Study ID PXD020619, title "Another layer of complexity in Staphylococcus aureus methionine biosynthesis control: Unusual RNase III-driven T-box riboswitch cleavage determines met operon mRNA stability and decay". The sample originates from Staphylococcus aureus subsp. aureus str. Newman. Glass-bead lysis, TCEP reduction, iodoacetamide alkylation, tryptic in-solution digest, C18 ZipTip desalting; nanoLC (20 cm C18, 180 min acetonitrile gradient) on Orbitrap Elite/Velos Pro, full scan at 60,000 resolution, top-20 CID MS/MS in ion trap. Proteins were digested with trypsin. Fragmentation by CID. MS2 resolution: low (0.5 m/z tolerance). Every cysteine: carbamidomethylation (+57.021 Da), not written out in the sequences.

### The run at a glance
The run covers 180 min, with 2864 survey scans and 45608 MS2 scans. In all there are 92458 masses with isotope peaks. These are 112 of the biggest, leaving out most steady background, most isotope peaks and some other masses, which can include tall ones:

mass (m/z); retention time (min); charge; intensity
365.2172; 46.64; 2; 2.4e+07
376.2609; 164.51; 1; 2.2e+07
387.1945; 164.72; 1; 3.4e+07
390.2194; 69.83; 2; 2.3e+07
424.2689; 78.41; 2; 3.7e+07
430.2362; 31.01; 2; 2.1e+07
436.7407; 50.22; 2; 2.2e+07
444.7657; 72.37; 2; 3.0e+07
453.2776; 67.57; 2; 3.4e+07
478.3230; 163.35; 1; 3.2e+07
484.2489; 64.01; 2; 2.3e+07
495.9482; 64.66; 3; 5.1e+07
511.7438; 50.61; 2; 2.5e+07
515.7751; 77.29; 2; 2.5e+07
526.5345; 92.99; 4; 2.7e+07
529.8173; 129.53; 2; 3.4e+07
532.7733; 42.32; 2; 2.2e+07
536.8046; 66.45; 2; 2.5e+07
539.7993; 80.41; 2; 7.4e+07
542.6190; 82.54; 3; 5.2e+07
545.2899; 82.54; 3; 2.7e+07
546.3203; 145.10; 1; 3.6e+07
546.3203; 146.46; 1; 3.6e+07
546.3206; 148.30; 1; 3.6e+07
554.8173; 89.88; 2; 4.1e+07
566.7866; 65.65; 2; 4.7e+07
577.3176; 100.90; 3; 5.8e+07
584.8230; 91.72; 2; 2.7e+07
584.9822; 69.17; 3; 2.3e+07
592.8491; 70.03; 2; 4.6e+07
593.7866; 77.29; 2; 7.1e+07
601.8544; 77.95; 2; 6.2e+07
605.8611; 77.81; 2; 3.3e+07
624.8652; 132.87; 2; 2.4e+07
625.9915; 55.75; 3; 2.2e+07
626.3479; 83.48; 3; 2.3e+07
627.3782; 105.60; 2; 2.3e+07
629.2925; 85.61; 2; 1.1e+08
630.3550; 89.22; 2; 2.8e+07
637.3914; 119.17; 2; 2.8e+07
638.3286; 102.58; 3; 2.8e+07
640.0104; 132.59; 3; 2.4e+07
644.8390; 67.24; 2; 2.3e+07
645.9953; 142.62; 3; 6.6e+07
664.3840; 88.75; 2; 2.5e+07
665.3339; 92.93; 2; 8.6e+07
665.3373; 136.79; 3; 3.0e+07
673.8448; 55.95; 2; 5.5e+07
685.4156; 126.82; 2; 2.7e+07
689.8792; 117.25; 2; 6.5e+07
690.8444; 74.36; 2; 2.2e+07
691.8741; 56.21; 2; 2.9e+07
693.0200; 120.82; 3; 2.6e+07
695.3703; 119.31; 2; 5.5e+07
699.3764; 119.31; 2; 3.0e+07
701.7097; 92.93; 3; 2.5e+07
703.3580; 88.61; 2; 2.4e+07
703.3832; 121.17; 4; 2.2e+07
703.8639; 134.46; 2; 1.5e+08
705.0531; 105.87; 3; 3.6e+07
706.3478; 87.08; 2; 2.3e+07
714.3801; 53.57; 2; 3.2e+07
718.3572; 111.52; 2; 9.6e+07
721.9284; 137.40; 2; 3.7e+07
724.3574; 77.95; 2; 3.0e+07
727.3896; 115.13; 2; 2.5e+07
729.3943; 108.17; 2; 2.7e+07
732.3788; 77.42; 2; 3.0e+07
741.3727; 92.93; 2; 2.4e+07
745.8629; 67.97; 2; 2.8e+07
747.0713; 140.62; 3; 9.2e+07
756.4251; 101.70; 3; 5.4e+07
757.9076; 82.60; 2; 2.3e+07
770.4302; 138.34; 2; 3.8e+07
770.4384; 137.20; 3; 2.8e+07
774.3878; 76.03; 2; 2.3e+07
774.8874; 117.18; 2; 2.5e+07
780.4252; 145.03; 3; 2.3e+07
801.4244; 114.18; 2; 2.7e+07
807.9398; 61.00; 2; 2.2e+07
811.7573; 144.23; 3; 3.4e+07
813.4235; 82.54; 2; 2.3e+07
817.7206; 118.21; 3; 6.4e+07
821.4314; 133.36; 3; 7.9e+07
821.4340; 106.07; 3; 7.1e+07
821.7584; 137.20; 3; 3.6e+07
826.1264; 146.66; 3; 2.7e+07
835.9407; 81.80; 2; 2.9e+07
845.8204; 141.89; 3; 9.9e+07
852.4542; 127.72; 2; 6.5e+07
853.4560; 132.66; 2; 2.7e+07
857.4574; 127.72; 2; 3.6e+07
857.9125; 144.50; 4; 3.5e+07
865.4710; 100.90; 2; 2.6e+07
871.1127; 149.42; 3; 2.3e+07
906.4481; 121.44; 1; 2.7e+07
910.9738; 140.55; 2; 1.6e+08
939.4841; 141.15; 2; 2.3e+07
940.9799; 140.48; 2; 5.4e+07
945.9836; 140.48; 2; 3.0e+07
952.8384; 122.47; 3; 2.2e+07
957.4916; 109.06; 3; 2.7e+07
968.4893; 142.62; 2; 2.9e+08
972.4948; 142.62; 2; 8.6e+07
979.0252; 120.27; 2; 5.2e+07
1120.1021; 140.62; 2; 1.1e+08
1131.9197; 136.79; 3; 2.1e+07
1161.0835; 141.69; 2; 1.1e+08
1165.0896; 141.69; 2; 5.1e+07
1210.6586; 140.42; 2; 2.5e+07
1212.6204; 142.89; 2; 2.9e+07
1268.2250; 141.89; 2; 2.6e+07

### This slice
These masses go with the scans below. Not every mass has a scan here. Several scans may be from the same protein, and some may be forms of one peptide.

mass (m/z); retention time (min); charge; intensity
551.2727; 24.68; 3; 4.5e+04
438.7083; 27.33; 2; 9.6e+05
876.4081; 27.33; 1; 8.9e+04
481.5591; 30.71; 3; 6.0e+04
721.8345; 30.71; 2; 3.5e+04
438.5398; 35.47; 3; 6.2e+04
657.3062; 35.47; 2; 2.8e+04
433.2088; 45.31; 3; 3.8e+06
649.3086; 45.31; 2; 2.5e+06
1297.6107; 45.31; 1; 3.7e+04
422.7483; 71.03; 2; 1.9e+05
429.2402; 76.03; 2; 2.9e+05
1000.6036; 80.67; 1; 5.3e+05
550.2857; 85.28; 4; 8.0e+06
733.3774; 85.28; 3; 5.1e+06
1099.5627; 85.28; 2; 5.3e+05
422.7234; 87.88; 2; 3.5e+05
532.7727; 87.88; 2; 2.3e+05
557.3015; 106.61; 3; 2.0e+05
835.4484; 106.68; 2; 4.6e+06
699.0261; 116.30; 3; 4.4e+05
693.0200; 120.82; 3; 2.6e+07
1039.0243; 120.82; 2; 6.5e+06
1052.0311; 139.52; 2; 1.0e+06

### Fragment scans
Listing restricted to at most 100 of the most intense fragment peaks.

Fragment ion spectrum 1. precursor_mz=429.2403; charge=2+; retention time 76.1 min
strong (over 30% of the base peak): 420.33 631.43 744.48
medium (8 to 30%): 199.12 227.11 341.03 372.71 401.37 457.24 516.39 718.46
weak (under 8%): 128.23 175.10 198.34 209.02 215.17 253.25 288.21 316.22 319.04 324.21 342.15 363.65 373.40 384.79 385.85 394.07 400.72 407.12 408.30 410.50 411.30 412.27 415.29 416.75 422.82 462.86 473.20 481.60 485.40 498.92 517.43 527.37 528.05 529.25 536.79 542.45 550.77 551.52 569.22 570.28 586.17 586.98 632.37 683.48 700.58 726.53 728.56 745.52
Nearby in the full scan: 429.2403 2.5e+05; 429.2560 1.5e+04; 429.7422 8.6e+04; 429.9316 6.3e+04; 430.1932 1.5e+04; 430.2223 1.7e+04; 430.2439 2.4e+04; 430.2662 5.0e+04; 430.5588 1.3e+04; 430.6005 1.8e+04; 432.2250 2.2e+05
Matched peaks:
mz,ion
175.10,y1
288.21,y2
401.37,y3
516.39,y4
631.43,y5
316.22,y5^2+
718.46,y6
227.11,b2
342.15,b3
457.24,b4
570.28,b5
683.48,b6
324.21,b3-H2O
199.12,a2
420.33,prec-H2O^2+
517.43,y4 isotope
632.37,y5 isotope
Possible sequences:
- (+26)-ISDDIIR: 75%
From: Small ribosomal subunit protein bS6 (rpsF, A6QE47), if the peptide is right

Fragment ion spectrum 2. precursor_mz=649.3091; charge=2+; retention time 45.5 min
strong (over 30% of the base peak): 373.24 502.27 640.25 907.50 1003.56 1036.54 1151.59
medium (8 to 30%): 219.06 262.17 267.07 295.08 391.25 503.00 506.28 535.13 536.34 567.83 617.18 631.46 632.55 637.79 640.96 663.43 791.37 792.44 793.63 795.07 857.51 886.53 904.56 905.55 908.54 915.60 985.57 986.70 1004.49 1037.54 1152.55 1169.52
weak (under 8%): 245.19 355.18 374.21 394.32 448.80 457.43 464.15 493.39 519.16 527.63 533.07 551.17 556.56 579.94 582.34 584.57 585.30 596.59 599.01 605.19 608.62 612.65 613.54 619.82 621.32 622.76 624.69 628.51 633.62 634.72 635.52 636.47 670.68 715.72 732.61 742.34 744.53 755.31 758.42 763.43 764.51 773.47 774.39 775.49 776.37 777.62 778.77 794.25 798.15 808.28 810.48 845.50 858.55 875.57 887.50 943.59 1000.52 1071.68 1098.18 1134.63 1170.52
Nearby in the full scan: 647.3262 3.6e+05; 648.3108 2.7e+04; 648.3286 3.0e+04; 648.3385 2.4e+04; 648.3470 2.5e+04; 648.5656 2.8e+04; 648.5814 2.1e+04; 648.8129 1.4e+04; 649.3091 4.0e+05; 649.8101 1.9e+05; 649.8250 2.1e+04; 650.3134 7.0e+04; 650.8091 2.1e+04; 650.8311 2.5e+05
Matched peaks:
mz,ion
262.17,y2
391.25,y3
506.28,y4
791.37,y6
904.56,y7
1003.56,y8
502.27,y8^2+
295.08,b2
394.32,b3
663.43,b5
792.44,b6
907.50,b7
1036.54,b8
1151.59,b9
245.19,y2-NH3
373.24,y3-H2O
773.47,y6-H2O
886.53,y7-H2O
985.57,y8-H2O
267.07,a2
640.25,prec-H2O^2+
793.63,b6 isotope
905.55,y7 isotope
908.54,b7 isotope
986.70,y8-H2O isotope
1004.49,y8 isotope
1037.54,b8 isotope
1152.55,b9 isotope
Possible sequences:
- YMVIREDEDK: 99%
From: Small ribosomal subunit protein bS6 (rpsF, A6QE47)

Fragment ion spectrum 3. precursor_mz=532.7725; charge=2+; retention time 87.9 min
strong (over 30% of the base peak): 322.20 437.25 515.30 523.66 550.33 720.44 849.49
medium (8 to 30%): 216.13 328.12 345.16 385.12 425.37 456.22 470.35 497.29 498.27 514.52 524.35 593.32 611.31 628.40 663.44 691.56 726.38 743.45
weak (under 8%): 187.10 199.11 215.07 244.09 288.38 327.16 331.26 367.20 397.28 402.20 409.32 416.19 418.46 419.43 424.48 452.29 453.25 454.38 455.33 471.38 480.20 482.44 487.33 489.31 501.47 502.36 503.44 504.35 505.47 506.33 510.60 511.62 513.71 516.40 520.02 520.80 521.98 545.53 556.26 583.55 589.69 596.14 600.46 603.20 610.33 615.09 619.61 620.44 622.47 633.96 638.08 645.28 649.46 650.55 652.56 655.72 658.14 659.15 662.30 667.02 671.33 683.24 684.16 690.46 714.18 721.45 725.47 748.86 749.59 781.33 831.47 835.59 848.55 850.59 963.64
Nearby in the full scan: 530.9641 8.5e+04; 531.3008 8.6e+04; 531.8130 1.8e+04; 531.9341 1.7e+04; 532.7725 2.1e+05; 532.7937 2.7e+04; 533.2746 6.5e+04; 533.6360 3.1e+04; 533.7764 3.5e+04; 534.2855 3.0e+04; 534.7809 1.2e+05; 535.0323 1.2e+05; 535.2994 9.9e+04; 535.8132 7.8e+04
Matched peaks:
mz,ion
322.20,y2
437.25,y3
550.33,y4
663.44,y5
720.44,y6
849.49,y7
425.37,y7^2+
216.13,b2
345.16,b3
402.20,b4
515.30,b5
628.40,b6
743.45,b7
831.47,y7-H2O
199.11,b2-NH3
327.16,b3-H2O
328.12,b3-NH3
385.12,b4-NH3
497.29,b5-H2O
498.27,b5-NH3
610.33,b6-H2O
611.31,b6-NH3
725.47,b7-H2O
726.38,b7-NH3
523.66,prec-H2O^2+
516.40,b5 isotope
721.45,y6 isotope
850.59,y7 isotope
Possible sequences:
- TNEGLLDFR: 99%
From: succinate dehydrogenase (sdhA, A0A0H3K851)

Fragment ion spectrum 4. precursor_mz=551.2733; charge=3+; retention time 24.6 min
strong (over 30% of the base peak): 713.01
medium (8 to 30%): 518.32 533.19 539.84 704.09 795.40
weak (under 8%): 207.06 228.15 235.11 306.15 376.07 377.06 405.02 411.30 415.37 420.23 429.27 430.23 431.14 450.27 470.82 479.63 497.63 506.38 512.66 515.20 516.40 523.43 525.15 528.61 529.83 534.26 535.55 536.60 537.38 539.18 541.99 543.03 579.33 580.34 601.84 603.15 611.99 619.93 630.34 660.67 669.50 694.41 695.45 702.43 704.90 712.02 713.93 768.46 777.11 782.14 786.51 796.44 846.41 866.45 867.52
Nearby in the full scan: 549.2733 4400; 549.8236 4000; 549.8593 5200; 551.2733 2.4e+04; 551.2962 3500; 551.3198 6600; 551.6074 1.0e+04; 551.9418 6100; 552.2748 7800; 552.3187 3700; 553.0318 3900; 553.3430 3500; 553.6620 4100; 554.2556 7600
Matched peaks:
mz,ion
450.27,y3
579.33,y4
694.41,y5
795.40,y6
866.45,y7
611.99,y10^2+
669.50,y11^2+
713.01,y12^2+
777.11,y13^2+
518.32,y13^3+
228.15,b2
429.27,b8^2+
537.38,b10^2+
704.09,y12-H2O^2+
580.34,y4 isotope
695.45,y5 isotope
796.44,y6 isotope
867.52,y7 isotope
Possible sequences:
- VKSDNNKATDEFQR: 99%
From: Small ribosomal subunit protein bS6 (rpsF, A6QE47)

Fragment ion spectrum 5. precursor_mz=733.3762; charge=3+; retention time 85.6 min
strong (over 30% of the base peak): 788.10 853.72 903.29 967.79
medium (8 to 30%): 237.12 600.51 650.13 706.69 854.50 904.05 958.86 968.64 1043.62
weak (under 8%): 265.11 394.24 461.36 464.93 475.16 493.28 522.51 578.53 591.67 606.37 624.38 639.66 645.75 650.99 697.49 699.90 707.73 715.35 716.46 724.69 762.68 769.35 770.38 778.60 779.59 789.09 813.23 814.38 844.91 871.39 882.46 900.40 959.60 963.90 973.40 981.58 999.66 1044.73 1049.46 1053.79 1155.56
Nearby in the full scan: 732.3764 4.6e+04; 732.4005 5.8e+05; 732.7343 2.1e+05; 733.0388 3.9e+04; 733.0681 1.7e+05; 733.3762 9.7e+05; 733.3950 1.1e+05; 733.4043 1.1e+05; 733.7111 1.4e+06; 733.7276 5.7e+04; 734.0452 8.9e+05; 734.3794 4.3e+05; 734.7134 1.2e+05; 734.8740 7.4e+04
Matched peaks:
mz,ion
1043.62,y9
522.51,y9^2+
600.51,y10^2+
650.13,y11^2+
706.69,y12^2+
788.10,y13^2+
853.72,y14^2+
903.29,y15^2+
967.79,y16^2+
699.90,y17^3+
265.11,b2
394.24,b3
493.28,b4
624.38,b5
900.40,b7
578.53,b9^2+
769.35,b6-H2O
981.58,b8-H2O
237.12,a2
958.86,y16-H2O^2+ or y16-NH3^2+
770.38,b6-H2O isotope
1044.73,y9 isotope
Possible sequences:
- TYEVMYIVRPNIEEDAKK: 99%
From: Small ribosomal subunit protein bS6 (rpsF, A6QE47)

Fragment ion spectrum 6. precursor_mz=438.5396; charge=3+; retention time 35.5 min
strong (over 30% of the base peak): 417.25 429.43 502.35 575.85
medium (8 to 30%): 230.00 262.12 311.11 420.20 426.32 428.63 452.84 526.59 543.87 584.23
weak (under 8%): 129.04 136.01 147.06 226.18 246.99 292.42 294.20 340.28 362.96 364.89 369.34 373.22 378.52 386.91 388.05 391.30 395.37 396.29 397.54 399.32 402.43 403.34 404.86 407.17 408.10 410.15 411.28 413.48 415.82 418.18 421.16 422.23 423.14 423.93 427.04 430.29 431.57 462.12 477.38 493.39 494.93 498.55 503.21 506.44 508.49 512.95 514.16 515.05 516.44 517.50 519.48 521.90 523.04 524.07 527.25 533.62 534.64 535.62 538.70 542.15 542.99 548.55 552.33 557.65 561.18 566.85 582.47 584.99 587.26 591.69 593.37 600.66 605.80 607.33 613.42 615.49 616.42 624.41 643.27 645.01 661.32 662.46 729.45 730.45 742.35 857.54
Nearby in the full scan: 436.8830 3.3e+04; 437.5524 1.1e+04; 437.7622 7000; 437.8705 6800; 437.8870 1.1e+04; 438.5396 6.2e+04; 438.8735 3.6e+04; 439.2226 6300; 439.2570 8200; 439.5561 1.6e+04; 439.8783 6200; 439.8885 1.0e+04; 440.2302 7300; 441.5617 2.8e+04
Compared with scan 2, this peptide measures about 15.99 Da heavier. Recurring here: scan 2's y2, y3 and y8^2+. Shifted by that mass: scan 2's b2 to 311.11, b3 to 410.15.
Matched peaks:
mz,ion
147.06,y1
262.12,y2
391.30,y3
452.84,y7^2+
502.35,y8^2+
575.85,y9^2+
311.11,b2
410.15,b3
526.59,b8^2+
584.23,b9^2+
Possible sequences:
- YM(ox)VIREDEDK: 99%
From: Small ribosomal subunit protein bS6 (rpsF, A6QE47)

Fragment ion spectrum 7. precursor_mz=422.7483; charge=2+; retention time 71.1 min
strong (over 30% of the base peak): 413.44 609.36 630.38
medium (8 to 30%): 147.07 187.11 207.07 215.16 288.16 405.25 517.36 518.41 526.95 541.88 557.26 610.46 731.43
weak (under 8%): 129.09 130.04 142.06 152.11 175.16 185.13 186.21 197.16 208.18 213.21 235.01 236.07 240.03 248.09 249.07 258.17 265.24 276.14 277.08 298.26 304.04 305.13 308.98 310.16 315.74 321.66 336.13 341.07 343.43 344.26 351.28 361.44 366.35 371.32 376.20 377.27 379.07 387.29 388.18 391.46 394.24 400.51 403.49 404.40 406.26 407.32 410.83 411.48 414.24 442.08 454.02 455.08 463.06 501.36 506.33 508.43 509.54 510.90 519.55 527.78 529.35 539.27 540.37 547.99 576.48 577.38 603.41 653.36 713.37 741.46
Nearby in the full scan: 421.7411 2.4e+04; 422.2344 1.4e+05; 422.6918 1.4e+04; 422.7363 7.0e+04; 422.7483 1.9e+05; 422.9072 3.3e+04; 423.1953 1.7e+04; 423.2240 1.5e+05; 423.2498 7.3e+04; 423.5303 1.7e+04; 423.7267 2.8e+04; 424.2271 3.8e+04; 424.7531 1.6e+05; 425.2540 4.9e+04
Matched peaks:
mz,ion
288.16,y2
517.36,y4
630.38,y5
315.74,y5^2+
731.43,y6
215.16,b2
557.26,b5
310.16,b3-H2O
539.27,b5-H2O
187.11,a2
413.44,prec-H2O^2+
Possible sequences:
- ITLNDLR: 95%
From: DNA topoisomerase 4 subunit B (parE, P0C1S7)

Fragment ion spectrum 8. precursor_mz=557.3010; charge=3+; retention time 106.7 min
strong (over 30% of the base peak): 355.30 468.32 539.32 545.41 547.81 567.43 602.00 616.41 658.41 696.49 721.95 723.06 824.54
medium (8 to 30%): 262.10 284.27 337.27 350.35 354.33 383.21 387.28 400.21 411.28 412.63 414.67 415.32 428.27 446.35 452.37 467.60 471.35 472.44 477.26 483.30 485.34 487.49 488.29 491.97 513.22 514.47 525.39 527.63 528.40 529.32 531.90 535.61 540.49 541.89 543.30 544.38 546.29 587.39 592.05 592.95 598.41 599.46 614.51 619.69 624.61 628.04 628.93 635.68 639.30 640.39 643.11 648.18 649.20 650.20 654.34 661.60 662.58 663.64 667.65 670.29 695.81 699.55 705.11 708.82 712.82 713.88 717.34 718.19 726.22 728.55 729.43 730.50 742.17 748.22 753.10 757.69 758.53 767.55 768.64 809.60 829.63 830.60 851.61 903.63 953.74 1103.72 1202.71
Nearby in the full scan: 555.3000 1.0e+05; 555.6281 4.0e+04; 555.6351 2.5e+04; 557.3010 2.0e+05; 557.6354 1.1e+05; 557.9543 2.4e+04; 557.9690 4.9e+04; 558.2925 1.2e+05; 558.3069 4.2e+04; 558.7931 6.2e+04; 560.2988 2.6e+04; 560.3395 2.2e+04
Matched peaks:
mz,ion
355.30,y3
468.32,y4
567.43,y5
696.49,y6
767.55,y7
824.54,y8
477.26,y9^2+
705.11,y14^2+
262.10,b2
545.41,b5
616.41,b6
903.63,b9
452.37,b9^2+
1202.71,b12
602.00,b12^2+
658.41,b13^2+
723.06,b14^2+
758.53,b15^2+
337.27,y3-H2O
598.41,b6-H2O
546.29,b5 isotope
Possible sequences:
- FNGILATEGAEVLEAK(+8): 99%
From: Small ribosomal subunit protein bS6 (rpsF, A6QE47)

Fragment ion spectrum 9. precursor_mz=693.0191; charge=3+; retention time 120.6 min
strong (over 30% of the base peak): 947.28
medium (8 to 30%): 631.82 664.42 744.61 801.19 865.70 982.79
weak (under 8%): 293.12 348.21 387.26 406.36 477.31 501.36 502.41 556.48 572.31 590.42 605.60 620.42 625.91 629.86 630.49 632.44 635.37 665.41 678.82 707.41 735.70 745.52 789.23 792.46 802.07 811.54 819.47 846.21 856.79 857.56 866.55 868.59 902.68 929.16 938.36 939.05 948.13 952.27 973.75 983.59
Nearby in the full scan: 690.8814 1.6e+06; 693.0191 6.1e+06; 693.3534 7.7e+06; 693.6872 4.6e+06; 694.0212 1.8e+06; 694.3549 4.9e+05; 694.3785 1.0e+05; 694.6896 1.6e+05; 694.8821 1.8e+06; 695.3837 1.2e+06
Matched peaks:
mz,ion
501.36,y4
664.42,y5
556.48,y9^2+
629.86,y10^2+
744.61,y12^2+
801.19,y13^2+
865.70,y14^2+
947.28,y15^2+
631.82,y15^3+
982.79,y16^2+
477.31,b4
902.68,b15^2+
502.41,y4 isotope
665.41,y5 isotope
Possible sequences:
- LAYEINDFKDGFYNIVR: 99%
From: Small ribosomal subunit protein bS6 (rpsF, A6QE47)

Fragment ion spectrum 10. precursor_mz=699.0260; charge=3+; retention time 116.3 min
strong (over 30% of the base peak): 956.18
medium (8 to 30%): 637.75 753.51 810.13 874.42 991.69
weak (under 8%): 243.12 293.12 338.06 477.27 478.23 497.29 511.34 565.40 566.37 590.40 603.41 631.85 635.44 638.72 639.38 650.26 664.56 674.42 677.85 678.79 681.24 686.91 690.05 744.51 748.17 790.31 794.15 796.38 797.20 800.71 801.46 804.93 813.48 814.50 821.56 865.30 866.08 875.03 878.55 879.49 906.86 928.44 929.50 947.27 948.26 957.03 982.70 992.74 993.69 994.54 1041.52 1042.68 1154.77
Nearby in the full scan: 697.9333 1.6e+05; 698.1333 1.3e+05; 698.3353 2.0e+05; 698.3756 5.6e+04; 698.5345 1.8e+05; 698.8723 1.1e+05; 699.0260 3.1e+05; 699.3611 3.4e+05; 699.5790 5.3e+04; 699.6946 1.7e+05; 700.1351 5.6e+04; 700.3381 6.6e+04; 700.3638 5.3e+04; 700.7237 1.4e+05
Relative to scan 9, this peptide measures about 18.02 Da heavier. Shifted by that mass, divided by the ion's charge: that scan's y9^2+ to 565.40, y12^2+ to 753.51, y13^2+ to 810.13, y14^2+ to 874.42, y16^2+ to 991.69.
Matched peaks:
mz,ion
674.42,y5
878.55,y7
993.69,y8
565.40,y9^2+
753.51,y12^2+
810.13,y13^2+
874.42,y14^2+
991.69,y16^2+
982.70,y16-H2O^2+
637.75,b11^2+ or y15^3+
956.18,y15^2+ or b16^2+
879.49,y7 isotope
994.54,y8 isotope
Possible sequences:
- LAYEINDFK(+8)DGFYNIVR(+10): 99%
From: Small ribosomal subunit protein bS6 (rpsF, A6QE47)

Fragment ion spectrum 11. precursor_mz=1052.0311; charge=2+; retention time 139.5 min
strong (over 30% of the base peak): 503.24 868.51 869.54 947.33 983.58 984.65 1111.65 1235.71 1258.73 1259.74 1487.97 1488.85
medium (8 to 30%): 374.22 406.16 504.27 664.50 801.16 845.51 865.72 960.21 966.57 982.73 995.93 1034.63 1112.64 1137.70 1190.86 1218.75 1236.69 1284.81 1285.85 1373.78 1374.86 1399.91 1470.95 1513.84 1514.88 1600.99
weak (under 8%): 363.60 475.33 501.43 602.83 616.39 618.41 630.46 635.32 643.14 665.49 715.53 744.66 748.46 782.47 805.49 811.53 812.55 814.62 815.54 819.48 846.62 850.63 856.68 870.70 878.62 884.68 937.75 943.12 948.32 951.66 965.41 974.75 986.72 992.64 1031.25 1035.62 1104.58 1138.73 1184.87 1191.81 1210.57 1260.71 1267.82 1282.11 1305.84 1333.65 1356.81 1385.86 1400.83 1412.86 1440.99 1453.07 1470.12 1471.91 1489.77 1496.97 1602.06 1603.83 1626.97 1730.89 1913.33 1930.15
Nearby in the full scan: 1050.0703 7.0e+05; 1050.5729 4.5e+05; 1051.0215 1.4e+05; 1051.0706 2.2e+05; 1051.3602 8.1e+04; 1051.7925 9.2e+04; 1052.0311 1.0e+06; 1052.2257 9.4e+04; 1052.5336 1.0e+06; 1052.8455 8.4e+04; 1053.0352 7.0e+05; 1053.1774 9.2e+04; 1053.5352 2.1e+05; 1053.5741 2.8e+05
Against scan 9, the neutral mass is about 26.01 Da heavier. Shared peaks include that scan's y4, y5, y13^2+, y14^2+, y15^2+ and y16^2+. Moved by the same mass: that scan's b4 to 503.24.
Matched peaks:
mz,ion
501.43,y4
664.50,y5
811.53,y6
868.51,y7
983.58,y8
1111.65,y9
1258.73,y10
1373.78,y11
1487.97,y12
1600.99,y13
801.16,y13^2+
865.72,y14^2+
947.33,y15^2+
982.73,y16^2+
374.22,b3
503.24,b4
616.39,b5
845.51,b7
992.64,b8
1235.71,b10
966.57,y8-NH3
1356.81,y11-NH3
1218.75,b10-NH3
475.33,a4
504.27,b4 isotope
665.49,y5 isotope
812.55,y6 isotope
846.62,b7 isotope
869.54,y7 isotope
984.65,y8 isotope
1112.64,y9 isotope
1236.69,b10 isotope
1259.74,y10 isotope
1374.86,y11 isotope
1488.85,y12 isotope
1602.06,y13 isotope
Possible sequences:
- (+26)-LAYEINDFKDGFYNIVR: 90%
From: Small ribosomal subunit protein bS6 (rpsF, A6QE47)

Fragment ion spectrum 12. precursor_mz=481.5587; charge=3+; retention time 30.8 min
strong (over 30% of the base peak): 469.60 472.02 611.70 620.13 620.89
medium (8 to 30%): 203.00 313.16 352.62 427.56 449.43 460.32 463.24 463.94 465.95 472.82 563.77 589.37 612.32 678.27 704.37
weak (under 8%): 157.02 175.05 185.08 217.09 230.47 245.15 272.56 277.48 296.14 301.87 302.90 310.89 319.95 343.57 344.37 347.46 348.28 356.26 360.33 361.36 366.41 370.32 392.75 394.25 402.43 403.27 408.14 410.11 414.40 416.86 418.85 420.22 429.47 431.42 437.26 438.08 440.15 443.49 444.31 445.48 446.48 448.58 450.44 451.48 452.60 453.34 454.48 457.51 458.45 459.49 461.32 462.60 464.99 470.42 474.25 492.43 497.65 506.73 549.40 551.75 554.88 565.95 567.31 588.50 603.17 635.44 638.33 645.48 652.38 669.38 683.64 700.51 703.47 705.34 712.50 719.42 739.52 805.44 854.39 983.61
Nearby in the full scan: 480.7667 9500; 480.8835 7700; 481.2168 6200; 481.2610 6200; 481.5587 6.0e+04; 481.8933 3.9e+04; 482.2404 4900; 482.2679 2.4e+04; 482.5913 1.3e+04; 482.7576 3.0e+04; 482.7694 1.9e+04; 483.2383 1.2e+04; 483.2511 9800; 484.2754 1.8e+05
Matched peaks:
mz,ion
313.16,y2
460.32,y3
589.37,y4
704.37,y5
352.62,y5^2+
805.44,y6
563.77,y9^2+
620.89,y10^2+
678.27,y11^2+
203.00,b2
567.31,b5
638.33,b6
854.39,b8
427.56,b8^2+
461.32,y3 isotope
705.34,y5 isotope
Possible sequences:
- SDNNK(+8)ATDEFQR(+10): 99%
From: Small ribosomal subunit protein bS6 (rpsF, A6QE47)

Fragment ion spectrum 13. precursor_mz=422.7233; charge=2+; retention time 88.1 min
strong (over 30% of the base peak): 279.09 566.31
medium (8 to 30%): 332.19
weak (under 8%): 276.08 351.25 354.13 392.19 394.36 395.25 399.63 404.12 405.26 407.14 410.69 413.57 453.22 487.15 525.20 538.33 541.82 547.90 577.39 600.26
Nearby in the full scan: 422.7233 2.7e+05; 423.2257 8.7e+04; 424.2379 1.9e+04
Matched peaks: none
Possible sequences: unidentified

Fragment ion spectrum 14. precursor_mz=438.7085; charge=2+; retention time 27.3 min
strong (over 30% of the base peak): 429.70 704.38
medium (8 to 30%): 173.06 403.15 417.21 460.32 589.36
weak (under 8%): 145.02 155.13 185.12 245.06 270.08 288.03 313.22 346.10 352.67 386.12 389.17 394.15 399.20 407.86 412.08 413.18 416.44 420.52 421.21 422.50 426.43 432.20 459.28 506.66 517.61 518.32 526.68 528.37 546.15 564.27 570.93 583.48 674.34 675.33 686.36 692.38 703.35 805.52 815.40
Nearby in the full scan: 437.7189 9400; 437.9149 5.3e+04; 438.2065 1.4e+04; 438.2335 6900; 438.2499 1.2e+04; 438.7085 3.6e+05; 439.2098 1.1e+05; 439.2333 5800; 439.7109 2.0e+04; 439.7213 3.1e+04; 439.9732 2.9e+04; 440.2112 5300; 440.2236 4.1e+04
Against scan 12, the neutral mass is about 566.25 Da lighter. The peaks in common include that scan's y2, y3, y4, y5, y5^2+ and y6. Shifted by that mass: scan 12's b8 to 288.03 (b3 here).
Matched peaks:
mz,ion
185.12,y1
313.22,y2
460.32,y3
589.36,y4
704.38,y5
352.67,y5^2+
805.52,y6
403.15,y6^2+
173.06,b2
288.03,b3
417.21,b4
564.27,b5
692.38,b6
270.08,b3-H2O
399.20,b4-H2O
674.34,b6-H2O
429.70,prec-H2O^2+
Possible sequences:
- ATDEFQR(+10): 99%
From: Small ribosomal subunit protein bS6 (rpsF, A6QE47)

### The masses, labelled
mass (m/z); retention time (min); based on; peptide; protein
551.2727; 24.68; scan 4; VKSDNNKATDEFQR; rpsF
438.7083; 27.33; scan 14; ATDEFQR(+10); rpsF
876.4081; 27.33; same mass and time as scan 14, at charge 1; ATDEFQR(+10); rpsF
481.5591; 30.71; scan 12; SDNNK(+8)ATDEFQR(+10); rpsF
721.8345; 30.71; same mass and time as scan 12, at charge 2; SDNNK(+8)ATDEFQR(+10); rpsF
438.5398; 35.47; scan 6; YM(ox)VIREDEDK; rpsF
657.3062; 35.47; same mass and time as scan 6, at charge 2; YM(ox)VIREDEDK; rpsF
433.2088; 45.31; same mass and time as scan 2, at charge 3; YMVIREDEDK; rpsF
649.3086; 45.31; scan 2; YMVIREDEDK; rpsF
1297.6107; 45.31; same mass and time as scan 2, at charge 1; YMVIREDEDK; rpsF
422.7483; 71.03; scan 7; ITLNDLR; parE
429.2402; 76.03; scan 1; (+26)-ISDDIIR (uncertain); rpsF, if the peptide is right
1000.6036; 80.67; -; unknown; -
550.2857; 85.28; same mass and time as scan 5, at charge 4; TYEVMYIVRPNIEEDAKK; rpsF
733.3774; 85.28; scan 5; TYEVMYIVRPNIEEDAKK; rpsF
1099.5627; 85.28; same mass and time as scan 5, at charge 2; TYEVMYIVRPNIEEDAKK; rpsF
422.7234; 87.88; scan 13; unknown; -
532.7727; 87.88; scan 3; TNEGLLDFR; sdhA
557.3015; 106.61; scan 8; FNGILATEGAEVLEAK(+8); rpsF
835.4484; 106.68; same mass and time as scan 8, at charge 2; FNGILATEGAEVLEAK(+8); rpsF
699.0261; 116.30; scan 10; LAYEINDFK(+8)DGFYNIVR(+10); rpsF
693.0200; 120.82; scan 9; LAYEINDFKDGFYNIVR; rpsF
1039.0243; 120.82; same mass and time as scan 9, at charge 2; LAYEINDFKDGFYNIVR; rpsF
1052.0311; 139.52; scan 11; (+26)-LAYEINDFKDGFYNIVR; rpsF

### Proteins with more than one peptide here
- Scans 2, 4, 5, 6, 8, 9, 10, 11, 12 and 14: 7 peptides of Small ribosomal subunit protein bS6 (rpsF, A6QE47). These scans cover residues 3-20, 26-41, 48-78 and 89-98 of its 98 residues. Scan 1 may belong here too.